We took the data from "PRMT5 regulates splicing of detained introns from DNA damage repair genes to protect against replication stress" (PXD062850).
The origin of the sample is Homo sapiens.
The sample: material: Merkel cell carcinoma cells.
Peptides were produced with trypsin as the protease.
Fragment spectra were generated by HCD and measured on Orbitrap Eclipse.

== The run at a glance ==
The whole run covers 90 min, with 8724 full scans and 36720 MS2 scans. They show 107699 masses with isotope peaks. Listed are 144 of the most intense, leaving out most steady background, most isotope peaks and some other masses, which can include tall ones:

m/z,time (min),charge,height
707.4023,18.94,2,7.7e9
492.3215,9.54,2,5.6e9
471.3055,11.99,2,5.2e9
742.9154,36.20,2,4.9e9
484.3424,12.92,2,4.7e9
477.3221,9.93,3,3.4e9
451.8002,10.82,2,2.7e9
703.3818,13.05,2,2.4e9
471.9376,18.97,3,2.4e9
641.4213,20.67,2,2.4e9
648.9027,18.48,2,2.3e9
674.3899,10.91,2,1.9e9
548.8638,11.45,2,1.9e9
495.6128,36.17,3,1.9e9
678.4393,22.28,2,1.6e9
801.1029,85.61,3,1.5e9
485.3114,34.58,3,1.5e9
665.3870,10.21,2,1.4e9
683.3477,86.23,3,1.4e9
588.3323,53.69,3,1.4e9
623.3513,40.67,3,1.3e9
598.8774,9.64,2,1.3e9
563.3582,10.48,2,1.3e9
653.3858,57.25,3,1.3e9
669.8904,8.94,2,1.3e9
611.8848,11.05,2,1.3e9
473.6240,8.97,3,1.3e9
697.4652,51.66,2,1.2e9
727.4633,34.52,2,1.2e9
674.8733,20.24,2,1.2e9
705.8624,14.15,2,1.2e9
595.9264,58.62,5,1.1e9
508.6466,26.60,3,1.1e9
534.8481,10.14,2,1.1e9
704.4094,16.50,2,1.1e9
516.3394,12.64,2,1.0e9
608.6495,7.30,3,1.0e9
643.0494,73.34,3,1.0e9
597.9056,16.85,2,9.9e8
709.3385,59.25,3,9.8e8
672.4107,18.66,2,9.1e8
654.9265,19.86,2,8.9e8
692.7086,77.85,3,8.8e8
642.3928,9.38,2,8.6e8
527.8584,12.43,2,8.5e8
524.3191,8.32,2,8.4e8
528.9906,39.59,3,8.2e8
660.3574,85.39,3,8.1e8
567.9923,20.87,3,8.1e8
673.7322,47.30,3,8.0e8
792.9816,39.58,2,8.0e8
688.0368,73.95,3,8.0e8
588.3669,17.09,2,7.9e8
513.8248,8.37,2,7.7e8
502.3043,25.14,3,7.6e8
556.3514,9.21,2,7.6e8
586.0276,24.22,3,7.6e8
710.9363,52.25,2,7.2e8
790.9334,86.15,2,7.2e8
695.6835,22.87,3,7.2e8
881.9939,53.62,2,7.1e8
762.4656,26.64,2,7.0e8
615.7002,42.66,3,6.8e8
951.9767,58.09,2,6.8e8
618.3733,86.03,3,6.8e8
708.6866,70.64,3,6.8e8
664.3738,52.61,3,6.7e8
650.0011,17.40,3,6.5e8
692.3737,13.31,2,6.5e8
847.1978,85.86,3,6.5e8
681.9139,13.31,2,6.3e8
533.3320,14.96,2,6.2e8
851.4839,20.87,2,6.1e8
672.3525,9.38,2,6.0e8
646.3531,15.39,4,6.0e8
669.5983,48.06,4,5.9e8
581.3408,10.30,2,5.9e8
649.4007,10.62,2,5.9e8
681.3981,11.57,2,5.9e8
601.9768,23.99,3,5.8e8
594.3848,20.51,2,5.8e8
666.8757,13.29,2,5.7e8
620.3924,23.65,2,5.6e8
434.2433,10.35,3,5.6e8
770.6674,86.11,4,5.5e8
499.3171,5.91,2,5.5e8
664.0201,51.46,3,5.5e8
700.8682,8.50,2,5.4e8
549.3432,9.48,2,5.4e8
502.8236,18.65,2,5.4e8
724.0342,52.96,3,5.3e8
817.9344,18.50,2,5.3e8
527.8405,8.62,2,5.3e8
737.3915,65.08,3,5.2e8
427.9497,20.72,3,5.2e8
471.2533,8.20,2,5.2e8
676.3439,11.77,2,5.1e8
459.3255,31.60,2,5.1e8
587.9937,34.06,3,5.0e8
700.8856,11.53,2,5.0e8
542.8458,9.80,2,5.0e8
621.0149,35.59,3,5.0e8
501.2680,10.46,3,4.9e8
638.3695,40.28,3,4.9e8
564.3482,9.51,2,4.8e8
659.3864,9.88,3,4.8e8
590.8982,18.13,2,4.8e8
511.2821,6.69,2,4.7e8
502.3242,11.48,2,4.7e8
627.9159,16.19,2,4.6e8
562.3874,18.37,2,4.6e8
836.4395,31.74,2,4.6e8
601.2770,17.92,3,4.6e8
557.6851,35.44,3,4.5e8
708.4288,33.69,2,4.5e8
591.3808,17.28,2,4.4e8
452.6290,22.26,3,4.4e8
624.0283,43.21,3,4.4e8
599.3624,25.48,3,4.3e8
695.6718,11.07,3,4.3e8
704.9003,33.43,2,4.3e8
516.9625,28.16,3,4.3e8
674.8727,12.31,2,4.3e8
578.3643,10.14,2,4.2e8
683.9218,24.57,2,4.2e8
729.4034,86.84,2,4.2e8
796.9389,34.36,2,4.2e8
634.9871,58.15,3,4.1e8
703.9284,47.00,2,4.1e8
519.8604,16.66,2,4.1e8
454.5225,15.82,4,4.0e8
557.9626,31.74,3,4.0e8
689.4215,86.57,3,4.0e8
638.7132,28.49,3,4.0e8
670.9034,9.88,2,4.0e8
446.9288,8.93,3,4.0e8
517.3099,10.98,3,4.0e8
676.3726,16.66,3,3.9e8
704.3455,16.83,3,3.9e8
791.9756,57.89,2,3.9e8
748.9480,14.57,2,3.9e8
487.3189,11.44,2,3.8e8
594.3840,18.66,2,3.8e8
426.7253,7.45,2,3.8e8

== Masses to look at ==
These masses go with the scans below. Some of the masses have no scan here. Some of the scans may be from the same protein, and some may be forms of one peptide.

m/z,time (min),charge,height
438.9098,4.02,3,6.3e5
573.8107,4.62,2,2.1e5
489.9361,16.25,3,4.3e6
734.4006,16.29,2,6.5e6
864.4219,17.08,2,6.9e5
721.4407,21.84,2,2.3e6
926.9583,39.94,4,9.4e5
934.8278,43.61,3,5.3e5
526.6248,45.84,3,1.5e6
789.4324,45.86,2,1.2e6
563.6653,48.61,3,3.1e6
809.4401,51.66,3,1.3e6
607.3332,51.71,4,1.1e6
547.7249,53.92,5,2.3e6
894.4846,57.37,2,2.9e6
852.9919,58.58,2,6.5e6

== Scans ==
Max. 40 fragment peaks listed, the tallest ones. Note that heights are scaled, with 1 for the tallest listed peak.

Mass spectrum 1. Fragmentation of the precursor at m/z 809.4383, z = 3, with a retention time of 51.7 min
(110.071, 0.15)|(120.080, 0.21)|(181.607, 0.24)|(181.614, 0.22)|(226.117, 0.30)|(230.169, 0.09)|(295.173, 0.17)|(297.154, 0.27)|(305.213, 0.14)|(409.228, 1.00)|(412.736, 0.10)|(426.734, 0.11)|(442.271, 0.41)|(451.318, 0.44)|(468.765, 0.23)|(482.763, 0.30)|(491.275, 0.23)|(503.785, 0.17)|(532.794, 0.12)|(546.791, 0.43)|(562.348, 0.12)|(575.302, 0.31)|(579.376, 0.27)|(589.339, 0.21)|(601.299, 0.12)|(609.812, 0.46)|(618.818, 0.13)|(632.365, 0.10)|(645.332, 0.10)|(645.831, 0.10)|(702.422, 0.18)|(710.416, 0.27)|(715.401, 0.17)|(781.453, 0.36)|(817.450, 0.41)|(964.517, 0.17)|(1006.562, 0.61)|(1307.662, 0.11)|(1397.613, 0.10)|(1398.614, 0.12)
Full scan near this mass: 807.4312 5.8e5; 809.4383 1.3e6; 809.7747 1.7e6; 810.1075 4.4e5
Peak labels:
* 110.071 = imm(H)
* 120.080 = imm(F)
* 226.117 = int. PQ
* 295.173 = b(2)++
* 297.154 = int. PQA
* 305.213 = intact tag
* 409.228 = b(4)++
* 442.271 = b(1)
* 451.318 = y(1)
* 482.763 = b(5)++
* 503.785 = y(6)++
* 546.791 = b(6)++
* 562.348 = y(2)-NH3
* 575.302 = b(7)++
* 579.376 = y(2)
* 589.339 = b(2)
* 609.812 = b(8)-H2O++
* 618.818 = b(8)++
* 645.332 = b(9)-H2O++
* 645.831 = b(9)-H2O++ isotope
* 702.422 = b(3)
* 710.416 = y(3)
* 781.453 = y(4)
* 817.450 = b(4)
* 964.517 = b(5)
* 1006.562 = y(6)
* 1307.662 = b(9)
Top candidate: (tmtpro)-HFLDFQGSAIPQAMQK(tmtpro) 99%
Source protein: Prostaglandin reductase 3 (PTGR3, Q8N4Q0)

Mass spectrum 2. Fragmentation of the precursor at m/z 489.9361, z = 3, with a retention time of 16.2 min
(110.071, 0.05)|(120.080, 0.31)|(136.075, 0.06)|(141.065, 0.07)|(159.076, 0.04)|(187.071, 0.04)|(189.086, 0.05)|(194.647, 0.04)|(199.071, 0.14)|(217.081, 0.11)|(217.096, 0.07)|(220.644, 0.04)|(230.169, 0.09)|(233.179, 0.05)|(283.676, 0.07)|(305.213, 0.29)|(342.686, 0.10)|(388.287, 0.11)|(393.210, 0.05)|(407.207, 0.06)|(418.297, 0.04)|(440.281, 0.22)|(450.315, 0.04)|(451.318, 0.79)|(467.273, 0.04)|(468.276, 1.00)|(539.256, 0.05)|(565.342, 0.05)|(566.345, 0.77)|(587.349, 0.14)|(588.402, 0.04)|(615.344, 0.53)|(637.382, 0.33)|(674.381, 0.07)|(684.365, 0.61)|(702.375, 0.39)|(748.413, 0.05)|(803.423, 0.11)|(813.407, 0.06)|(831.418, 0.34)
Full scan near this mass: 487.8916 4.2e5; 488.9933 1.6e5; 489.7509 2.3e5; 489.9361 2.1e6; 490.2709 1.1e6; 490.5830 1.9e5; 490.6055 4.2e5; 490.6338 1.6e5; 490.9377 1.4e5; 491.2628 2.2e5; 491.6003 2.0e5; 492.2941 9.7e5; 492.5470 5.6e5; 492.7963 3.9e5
Peak labels:
* 120.080 = imm(F)
* 136.075 = imm(Y)
* 159.076 = int. AD-CO
* 187.071 = int. AD
* 189.086 = int. SE-CO
* 199.071 = int. SE-H2O
* 217.081 = int. SE
* 283.676 = y(2)++
* 305.213 = intact tag
* 440.281 = a(1)
* 451.318 = y(1)
* 468.276 = b(1)
* 566.345 = y(2)
* 587.349 = a(2)
* 615.344 = b(2)
* 637.382 = y(3)
* 674.381 = a(3)
* 684.365 = b(3)-H2O
* 702.375 = b(3)
* 748.413 = y(4)-H2O
* 803.423 = a(4)
* 813.407 = b(4)-H2O
* 831.418 = b(4)
Top candidate: (tmtpro)-YFSEADK(tmtpro) 99%
Source protein: Inosine-5'-monophosphate dehydrogenase 2 (IMPDH2, P12268)

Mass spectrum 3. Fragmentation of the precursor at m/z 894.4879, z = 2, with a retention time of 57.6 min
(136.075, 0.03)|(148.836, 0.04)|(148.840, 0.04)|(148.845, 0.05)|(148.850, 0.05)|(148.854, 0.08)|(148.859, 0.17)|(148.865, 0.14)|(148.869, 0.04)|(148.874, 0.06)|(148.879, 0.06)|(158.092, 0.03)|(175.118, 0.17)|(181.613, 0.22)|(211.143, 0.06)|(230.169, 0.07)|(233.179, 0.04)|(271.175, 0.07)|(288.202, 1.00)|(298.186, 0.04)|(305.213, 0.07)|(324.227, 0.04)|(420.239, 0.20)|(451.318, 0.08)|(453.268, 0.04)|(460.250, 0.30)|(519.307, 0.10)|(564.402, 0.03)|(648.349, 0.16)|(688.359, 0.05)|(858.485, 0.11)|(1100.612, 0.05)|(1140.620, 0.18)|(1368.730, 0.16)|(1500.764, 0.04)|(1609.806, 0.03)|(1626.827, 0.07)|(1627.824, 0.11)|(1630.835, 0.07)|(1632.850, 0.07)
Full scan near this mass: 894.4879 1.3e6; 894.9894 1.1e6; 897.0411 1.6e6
Peak labels:
* 158.092 = y(1)-NH3
* 175.118 = y(1)
* 211.143 = int. PL
* 271.175 = y(2)-NH3
* 288.202 = y(2)
* 305.213 = intact tag
* 324.227 = int. PLL
* 420.239 = b(1)
* 453.268 = int. EPLL
* 460.250 = y(4)
* 519.307 = b(2)
* 648.349 = b(3)
* 688.359 = y(6)
* 858.485 = b(5)
* 1100.612 = b(7)
* 1140.620 = y(10)
* 1368.730 = y(12)
* 1500.764 = b(11)
Top candidate: (tmtpro)-DVEPLLEIDGDIR 99%
Source protein: Kinase D-interacting substrate of 220 kDa (KIDINS220, Q9ULH0)

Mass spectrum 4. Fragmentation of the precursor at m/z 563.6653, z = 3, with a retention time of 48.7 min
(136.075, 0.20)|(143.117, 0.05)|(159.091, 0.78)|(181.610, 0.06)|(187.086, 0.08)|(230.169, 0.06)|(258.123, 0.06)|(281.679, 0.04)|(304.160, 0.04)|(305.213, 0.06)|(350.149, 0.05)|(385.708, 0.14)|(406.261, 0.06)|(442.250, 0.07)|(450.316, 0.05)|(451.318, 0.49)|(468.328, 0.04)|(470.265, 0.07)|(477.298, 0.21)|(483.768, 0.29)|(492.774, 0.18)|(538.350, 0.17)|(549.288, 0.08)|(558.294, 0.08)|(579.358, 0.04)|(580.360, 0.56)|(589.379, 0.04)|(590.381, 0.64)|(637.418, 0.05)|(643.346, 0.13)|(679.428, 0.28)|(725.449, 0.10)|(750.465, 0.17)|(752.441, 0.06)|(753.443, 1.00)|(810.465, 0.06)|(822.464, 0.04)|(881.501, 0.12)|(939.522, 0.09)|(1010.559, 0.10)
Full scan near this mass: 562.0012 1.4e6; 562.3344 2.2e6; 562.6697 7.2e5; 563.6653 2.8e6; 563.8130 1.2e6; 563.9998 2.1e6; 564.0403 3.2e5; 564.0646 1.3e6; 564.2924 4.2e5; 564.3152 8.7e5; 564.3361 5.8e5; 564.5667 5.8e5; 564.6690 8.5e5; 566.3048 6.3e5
Peak labels:
* 136.075 = imm(Y)
* 159.091 = imm(W)
* 258.123 = int. WA
* 281.679 = y(2)-H2O++
* 305.213 = intact tag
* 350.149 = int. YW
* 406.261 = b(1)
* 451.318 = y(1)
* 477.298 = b(2)
* 580.360 = y(2)
* 590.381 = b(3)
* 679.428 = y(3)
* 725.449 = a(4)
* 750.465 = y(4)
* 753.443 = b(4)
* 939.522 = b(5)
* 1010.559 = b(6)
Top candidate: (tmtpro)-TALYWAVEK(tmtpro) 99%
Source protein: Kinase D-interacting substrate of 220 kDa (KIDINS220, Q9ULH0)

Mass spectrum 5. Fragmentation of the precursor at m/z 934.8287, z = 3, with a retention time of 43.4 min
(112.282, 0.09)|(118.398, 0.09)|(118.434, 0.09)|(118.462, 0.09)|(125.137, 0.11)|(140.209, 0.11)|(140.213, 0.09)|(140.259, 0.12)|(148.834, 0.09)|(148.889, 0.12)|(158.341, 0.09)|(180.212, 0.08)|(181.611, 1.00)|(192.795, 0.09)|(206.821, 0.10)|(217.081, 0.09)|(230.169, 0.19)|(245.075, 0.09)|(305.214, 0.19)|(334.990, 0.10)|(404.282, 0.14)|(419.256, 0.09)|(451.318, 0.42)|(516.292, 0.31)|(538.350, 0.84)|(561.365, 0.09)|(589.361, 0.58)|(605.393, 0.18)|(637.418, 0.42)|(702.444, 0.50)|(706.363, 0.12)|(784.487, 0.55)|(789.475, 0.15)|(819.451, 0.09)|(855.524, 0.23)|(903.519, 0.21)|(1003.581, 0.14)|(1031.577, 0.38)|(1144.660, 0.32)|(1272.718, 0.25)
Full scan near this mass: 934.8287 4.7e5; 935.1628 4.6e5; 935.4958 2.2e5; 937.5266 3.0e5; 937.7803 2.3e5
Peak labels:
* 217.081 = int. SE
* 245.075 = int. ED
* 305.214 = intact tag
* 419.256 = b(1)
* 451.318 = y(1)
* 538.350 = y(2)
* 561.365 = a(3)
* 589.361 = b(3)
* 637.418 = y(3)
* 702.444 = b(4)
* 784.487 = y(4)
* 789.475 = b(5)
* 855.524 = y(5)
* 903.519 = b(6)
* 1003.581 = a(7)
* 1031.577 = b(7)
* 1144.660 = b(8)
* 1272.718 = b(9)
Top candidate: (tmtpro)-NGLLSNQLQSSEDEQAFVSK(tmtpro) 99%
Source protein: A-type voltage-gated potassium channel KCND2 (KCND2, Q9NZV8)

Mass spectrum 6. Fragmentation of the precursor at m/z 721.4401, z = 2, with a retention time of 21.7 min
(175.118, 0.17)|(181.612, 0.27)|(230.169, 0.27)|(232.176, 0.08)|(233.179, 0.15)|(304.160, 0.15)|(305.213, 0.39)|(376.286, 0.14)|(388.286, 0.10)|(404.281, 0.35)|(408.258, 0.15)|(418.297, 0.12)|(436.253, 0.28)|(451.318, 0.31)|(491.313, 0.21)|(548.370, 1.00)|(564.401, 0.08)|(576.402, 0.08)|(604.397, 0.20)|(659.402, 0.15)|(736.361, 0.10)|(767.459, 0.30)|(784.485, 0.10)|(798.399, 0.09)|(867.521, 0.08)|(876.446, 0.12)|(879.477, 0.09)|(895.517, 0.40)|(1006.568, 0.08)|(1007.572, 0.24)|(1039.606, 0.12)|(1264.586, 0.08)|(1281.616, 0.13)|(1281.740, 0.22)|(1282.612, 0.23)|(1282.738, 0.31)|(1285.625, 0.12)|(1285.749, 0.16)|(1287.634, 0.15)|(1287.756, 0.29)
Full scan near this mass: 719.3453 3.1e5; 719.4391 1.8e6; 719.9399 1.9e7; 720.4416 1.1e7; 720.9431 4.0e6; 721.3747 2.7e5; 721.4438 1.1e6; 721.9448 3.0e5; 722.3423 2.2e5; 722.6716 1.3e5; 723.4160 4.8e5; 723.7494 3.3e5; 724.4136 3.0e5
Peak labels:
* 305.213 = intact tag
* 418.297 = b(1)
* 451.318 = y(1)
* 564.401 = y(2)
* 1006.568 = y(6)-H2O
* 1007.572 = y(6)-NH3
Top candidate: (tmtpro)-LTETELK(tmtpro) 90%
Source protein: Isoform 6 of Melanoma inhibitory activity protein 2 (MIA2, Q96PC5-7) (or a close relative)

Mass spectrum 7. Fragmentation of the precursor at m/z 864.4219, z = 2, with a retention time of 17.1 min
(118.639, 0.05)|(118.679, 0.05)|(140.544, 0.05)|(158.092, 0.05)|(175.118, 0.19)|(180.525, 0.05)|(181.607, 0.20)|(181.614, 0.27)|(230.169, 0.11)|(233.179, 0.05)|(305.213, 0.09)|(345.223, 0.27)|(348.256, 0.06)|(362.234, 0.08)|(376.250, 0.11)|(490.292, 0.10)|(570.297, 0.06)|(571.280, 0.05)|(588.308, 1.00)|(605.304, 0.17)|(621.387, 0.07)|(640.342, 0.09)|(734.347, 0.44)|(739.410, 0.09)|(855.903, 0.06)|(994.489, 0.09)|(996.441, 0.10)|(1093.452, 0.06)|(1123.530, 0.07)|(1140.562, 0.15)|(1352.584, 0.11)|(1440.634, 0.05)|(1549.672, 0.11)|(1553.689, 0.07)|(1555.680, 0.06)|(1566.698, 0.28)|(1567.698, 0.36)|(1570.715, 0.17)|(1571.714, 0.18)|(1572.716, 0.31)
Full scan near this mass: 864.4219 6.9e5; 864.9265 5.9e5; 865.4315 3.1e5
Peak labels:
* 158.092 = y(1)-NH3
* 175.118 = y(1)
* 305.213 = intact tag
* 345.223 = y(3)
* 348.256 = a(1)
* 376.250 = b(1)
* 490.292 = b(2)
* 605.304 = y(5)
* 734.347 = y(6)
* 855.903 = prec-NH3++
* 994.489 = b(6)
* 996.441 = y(8)
* 1093.452 = y(9)-NH3
* 1123.530 = b(7)
* 1352.584 = y(11)
* 1440.634 = b(10)
Top candidate: (tmtpro)-ANQNFDEMEGIR 99%
Source protein: Kinase D-interacting substrate of 220 kDa (KIDINS220, Q9ULH0)
Another precursor seems to contribute: (tmtpro)-GFMVQTGDPTGTGR, 2+, precursor 864.43. Ions: y(6) 588.308, b(3) 640.342, b(4) 739.410, b(8) 1140.562

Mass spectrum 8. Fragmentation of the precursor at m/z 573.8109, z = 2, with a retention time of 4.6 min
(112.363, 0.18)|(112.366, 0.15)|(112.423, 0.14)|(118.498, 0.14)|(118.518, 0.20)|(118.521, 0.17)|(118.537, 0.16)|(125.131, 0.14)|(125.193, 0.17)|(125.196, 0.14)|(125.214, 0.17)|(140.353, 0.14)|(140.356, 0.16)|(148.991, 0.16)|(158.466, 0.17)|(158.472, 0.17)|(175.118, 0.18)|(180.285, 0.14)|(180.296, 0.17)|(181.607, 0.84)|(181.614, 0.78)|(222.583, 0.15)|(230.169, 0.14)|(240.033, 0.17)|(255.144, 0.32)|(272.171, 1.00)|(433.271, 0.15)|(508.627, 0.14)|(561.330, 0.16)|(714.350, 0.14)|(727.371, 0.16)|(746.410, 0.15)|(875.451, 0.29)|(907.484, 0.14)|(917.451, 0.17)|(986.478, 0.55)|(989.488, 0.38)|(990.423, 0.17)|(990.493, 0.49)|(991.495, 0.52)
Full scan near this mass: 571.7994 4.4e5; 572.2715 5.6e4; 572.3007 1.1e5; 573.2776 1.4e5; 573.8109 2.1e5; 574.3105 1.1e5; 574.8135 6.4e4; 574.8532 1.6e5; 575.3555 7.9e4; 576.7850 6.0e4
Peak labels:
* 175.118 = y(1)
* 255.144 = y(2)-NH3
* 272.171 = y(2)
* 433.271 = b(1)
* 561.330 = b(3)
* 714.350 = y(7)
* 746.410 = b(5)
* 875.451 = b(6)
Top candidate: (tmtpro)-QGAANEPR 98%
Source protein: Tyrosyl-DNA phosphodiesterase 1 (TDP1, Q9NUW8)

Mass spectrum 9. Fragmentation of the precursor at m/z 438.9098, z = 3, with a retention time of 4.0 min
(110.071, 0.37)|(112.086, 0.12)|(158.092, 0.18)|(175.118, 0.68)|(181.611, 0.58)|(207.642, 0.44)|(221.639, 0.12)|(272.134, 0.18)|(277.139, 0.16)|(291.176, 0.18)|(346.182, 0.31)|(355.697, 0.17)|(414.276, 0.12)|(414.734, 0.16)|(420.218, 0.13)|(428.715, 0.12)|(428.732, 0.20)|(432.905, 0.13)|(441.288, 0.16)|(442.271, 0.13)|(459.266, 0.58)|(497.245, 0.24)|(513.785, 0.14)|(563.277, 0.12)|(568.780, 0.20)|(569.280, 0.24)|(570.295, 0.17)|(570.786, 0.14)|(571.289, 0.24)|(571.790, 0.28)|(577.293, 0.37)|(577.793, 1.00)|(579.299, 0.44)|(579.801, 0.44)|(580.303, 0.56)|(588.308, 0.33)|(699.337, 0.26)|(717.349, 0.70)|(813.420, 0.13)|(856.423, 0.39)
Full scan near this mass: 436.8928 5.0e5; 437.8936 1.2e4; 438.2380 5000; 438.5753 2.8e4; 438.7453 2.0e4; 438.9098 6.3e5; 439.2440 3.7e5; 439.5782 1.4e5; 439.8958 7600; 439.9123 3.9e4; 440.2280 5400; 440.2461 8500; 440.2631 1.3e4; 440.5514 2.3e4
Peak labels:
* 110.071 = imm(H)
* 112.086 = imm(R-NH3)
* 158.092 = y(1)-NH3
* 175.118 = y(1)
* 221.639 = b(1)++
* 272.134 = y(2)-NH3
* 291.176 = b(2)-NH3++
* 346.182 = y(3)
* 355.697 = b(3)-NH3++
* 414.276 = a(1)
* 420.218 = b(4)-NH3++
* 428.715 = y(7)-NH3++
* 428.732 = b(4)++
* 432.905 = prec-H2O+++
* 442.271 = b(1)
* 459.266 = y(4)
* 513.785 = b(6)++
* 570.295 = y(5)-H2O
* 588.308 = y(5)
* 699.337 = y(6)-H2O
* 717.349 = y(6)
* 856.423 = y(7)-NH3
Top candidate: (tmtpro)-HREEIGNR 99%
Source protein: G-rich sequence factor 1 (GRSF1, Q12849)

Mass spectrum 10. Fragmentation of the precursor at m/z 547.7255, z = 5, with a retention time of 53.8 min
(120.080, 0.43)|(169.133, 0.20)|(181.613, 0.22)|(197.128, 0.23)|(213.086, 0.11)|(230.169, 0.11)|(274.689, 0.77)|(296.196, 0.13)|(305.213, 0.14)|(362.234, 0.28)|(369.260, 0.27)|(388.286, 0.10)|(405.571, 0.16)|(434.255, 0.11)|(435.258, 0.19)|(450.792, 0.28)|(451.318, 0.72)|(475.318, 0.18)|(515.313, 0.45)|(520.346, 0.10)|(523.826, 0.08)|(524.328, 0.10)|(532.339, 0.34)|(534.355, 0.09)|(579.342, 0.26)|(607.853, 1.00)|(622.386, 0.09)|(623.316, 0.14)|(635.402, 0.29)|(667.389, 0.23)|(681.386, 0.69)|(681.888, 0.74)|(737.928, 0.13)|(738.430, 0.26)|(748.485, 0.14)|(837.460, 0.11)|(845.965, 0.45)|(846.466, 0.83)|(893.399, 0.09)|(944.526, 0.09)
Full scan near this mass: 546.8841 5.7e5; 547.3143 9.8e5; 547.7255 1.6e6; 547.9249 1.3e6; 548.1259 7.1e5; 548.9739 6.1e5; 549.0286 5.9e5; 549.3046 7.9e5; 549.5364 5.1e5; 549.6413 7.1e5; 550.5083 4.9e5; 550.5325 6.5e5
Peak labels:
* 120.080 = imm(F)
* 169.133 = int. PV-CO
* 197.128 = int. PV
* 213.086 = int. DP
* 274.689 = y(2)++
* 296.196 = int. PVV
* 305.213 = intact tag
* 369.260 = b(1)++
* 450.792 = b(2)++
* 451.318 = y(1)
* 515.313 = b(3)++
* 579.342 = b(4)++
* 607.853 = b(5)++
* 635.402 = y(3)
* 681.386 = b(6)++
* 681.888 = b(6)++ isotope
* 737.928 = b(7)++
* 738.430 = b(7)++ isotope
* 748.485 = y(4)
* 837.460 = b(9)-NH3++
* 845.965 = b(9)++
* 846.466 = b(9)++ isotope
Top candidate: (tmtpro)-K(tmtpro)YEQGFITDPVVLSPK(tmtpro) selected as M+1 99%
Source protein: Inosine-5'-monophosphate dehydrogenase 2 (IMPDH2, P12268)

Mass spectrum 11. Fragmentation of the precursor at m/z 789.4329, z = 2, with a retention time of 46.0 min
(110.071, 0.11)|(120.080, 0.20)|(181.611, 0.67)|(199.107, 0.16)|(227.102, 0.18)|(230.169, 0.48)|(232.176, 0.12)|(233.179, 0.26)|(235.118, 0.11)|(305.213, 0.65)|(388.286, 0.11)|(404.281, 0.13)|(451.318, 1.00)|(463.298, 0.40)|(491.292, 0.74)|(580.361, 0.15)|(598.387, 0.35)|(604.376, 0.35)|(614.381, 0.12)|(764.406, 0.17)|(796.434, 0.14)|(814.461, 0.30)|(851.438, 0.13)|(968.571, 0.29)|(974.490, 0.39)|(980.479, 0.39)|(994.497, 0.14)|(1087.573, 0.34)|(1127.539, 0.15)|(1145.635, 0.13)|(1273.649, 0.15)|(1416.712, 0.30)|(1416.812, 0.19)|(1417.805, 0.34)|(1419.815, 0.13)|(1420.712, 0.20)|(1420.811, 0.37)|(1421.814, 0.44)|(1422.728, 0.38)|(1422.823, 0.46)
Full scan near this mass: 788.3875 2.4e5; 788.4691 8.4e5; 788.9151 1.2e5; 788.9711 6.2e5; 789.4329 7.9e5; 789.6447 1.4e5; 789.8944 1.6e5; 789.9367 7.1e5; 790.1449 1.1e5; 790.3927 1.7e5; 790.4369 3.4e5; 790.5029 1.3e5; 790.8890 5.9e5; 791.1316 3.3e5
Peak labels:
* 120.080 = imm(F)
* 305.213 = intact tag
* 451.318 = y(1)
* 463.298 = a(1)
* 491.292 = b(1)
* 598.387 = y(2)
* 604.376 = b(2)
* 764.406 = b(3)
* 814.461 = y(4)
* 851.438 = b(4)
* 974.490 = y(5)
* 980.479 = b(5)
* 1087.573 = y(6)
* 1127.539 = b(6)
Top candidate: (tmtpro)-WLC(cam)SEFK(tmtpro) 99%
Source protein: Tyrosyl-DNA phosphodiesterase 1 (TDP1, Q9NUW8)

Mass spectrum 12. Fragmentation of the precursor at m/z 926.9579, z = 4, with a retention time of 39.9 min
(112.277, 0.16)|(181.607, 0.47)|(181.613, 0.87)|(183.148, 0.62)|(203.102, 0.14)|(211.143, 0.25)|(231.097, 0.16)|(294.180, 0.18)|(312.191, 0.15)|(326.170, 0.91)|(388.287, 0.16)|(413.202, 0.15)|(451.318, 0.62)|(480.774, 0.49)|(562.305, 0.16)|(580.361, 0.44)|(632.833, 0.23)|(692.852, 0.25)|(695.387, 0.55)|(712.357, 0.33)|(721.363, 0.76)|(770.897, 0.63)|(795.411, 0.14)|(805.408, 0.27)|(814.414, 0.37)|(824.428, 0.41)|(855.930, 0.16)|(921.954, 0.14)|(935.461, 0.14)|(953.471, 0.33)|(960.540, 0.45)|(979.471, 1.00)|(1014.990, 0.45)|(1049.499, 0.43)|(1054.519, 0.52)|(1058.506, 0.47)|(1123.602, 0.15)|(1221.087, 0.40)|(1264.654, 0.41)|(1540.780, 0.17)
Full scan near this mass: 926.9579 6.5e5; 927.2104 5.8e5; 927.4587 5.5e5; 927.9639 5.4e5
Peak labels:
* 183.148 = int. PL-CO
* 203.102 = int. TE-CO
* 211.143 = int. PL
* 231.097 = int. TE
* 294.180 = int. PIT-H2O
* 312.191 = int. PIT
* 326.170 = int. PLD
* 413.202 = int. SPLD
* 451.318 = y(1)
* 480.774 = b(6)++
* 562.305 = b(7)++
* 580.361 = y(2)
* 632.833 = y(8)++
* 692.852 = b(10)++
* 695.387 = y(3)
* 712.357 = b(11)-H2O++
* 721.363 = b(11)++
* 770.897 = b(12)++
* 795.411 = y(11)++
* 805.408 = b(13)-H2O++
* 814.414 = b(13)++
* 824.428 = y(4)
* 855.930 = b(14)-H2O++
* 921.954 = b(15)++
* 935.461 = y(5)-H2O
* 953.471 = y(5)
* 960.540 = b(6)
* 979.471 = b(16)++
* 1014.990 = b(17)++
* 1049.499 = b(18)-H2O++
* 1054.519 = y(6)
* 1058.506 = b(18)++
* 1123.602 = b(7)
* 1221.087 = b(21)++
* 1264.654 = y(8)
* 1540.780 = b(12)
Top candidate: (tmtpro)-RGDVIDYSSSGVSTNDASPLDPITEEDEK(tmtpro) 99%
Source protein: Kinase D-interacting substrate of 220 kDa (KIDINS220, Q9ULH0)

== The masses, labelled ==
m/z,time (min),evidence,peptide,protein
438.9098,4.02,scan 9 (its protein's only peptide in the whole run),(tmtpro)-HREEIGNR,GRSF1 (rests on one peptide)
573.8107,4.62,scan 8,(tmtpro)-QGAANEPR,TDP1
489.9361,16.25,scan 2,(tmtpro)-YFSEADK(tmtpro),IMPDH2
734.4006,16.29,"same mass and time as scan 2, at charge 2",(tmtpro)-YFSEADK(tmtpro),IMPDH2
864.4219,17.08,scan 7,(tmtpro)-ANQNFDEMEGIR,KIDINS220
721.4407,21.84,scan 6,(tmtpro)-LTETELK(tmtpro),MIA2 (or a close relative)
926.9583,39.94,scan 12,(tmtpro)-RGDVIDYSSSGVSTNDASPLDPITEEDEK(tmtpro),KIDINS220
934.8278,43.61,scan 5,(tmtpro)-NGLLSNQLQSSEDEQAFVSK(tmtpro),KCND2
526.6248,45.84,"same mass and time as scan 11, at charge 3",(tmtpro)-WLC(cam)SEFK(tmtpro),TDP1
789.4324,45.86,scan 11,(tmtpro)-WLC(cam)SEFK(tmtpro),TDP1
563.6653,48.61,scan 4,(tmtpro)-TALYWAVEK(tmtpro),KIDINS220
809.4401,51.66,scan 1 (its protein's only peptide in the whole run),(tmtpro)-HFLDFQGSAIPQAMQK(tmtpro),PTGR3 (rests on one peptide)
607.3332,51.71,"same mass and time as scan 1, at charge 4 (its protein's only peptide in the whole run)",(tmtpro)-HFLDFQGSAIPQAMQK(tmtpro),PTGR3 (rests on one peptide)
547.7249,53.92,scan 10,(tmtpro)-K(tmtpro)YEQGFITDPVVLSPK(tmtpro) selected as M+1,IMPDH2
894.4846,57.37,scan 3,(tmtpro)-DVEPLLEIDGDIR,KIDINS220
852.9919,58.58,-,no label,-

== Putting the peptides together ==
- Scans 2 and 10: 2 peptides of Inosine-5'-monophosphate dehydrogenase 2 (IMPDH2, P12268). These scans cover residues 109-124 and 430-436 of its 514 residues.
- Scans 3, 4, 7 and 12: 4 peptides of Kinase D-interacting substrate of 220 kDa (KIDINS220, Q9ULH0). These scans cover residues 304-312, 1014-1026, 1454-1482 and 1695-1706 of its 1771 residues.
- Scans 8 and 11: 2 peptides of Tyrosyl-DNA phosphodiesterase 1 (TDP1, Q9NUW8). These scans cover residues 38-45 and 411-417 of its 608 residues.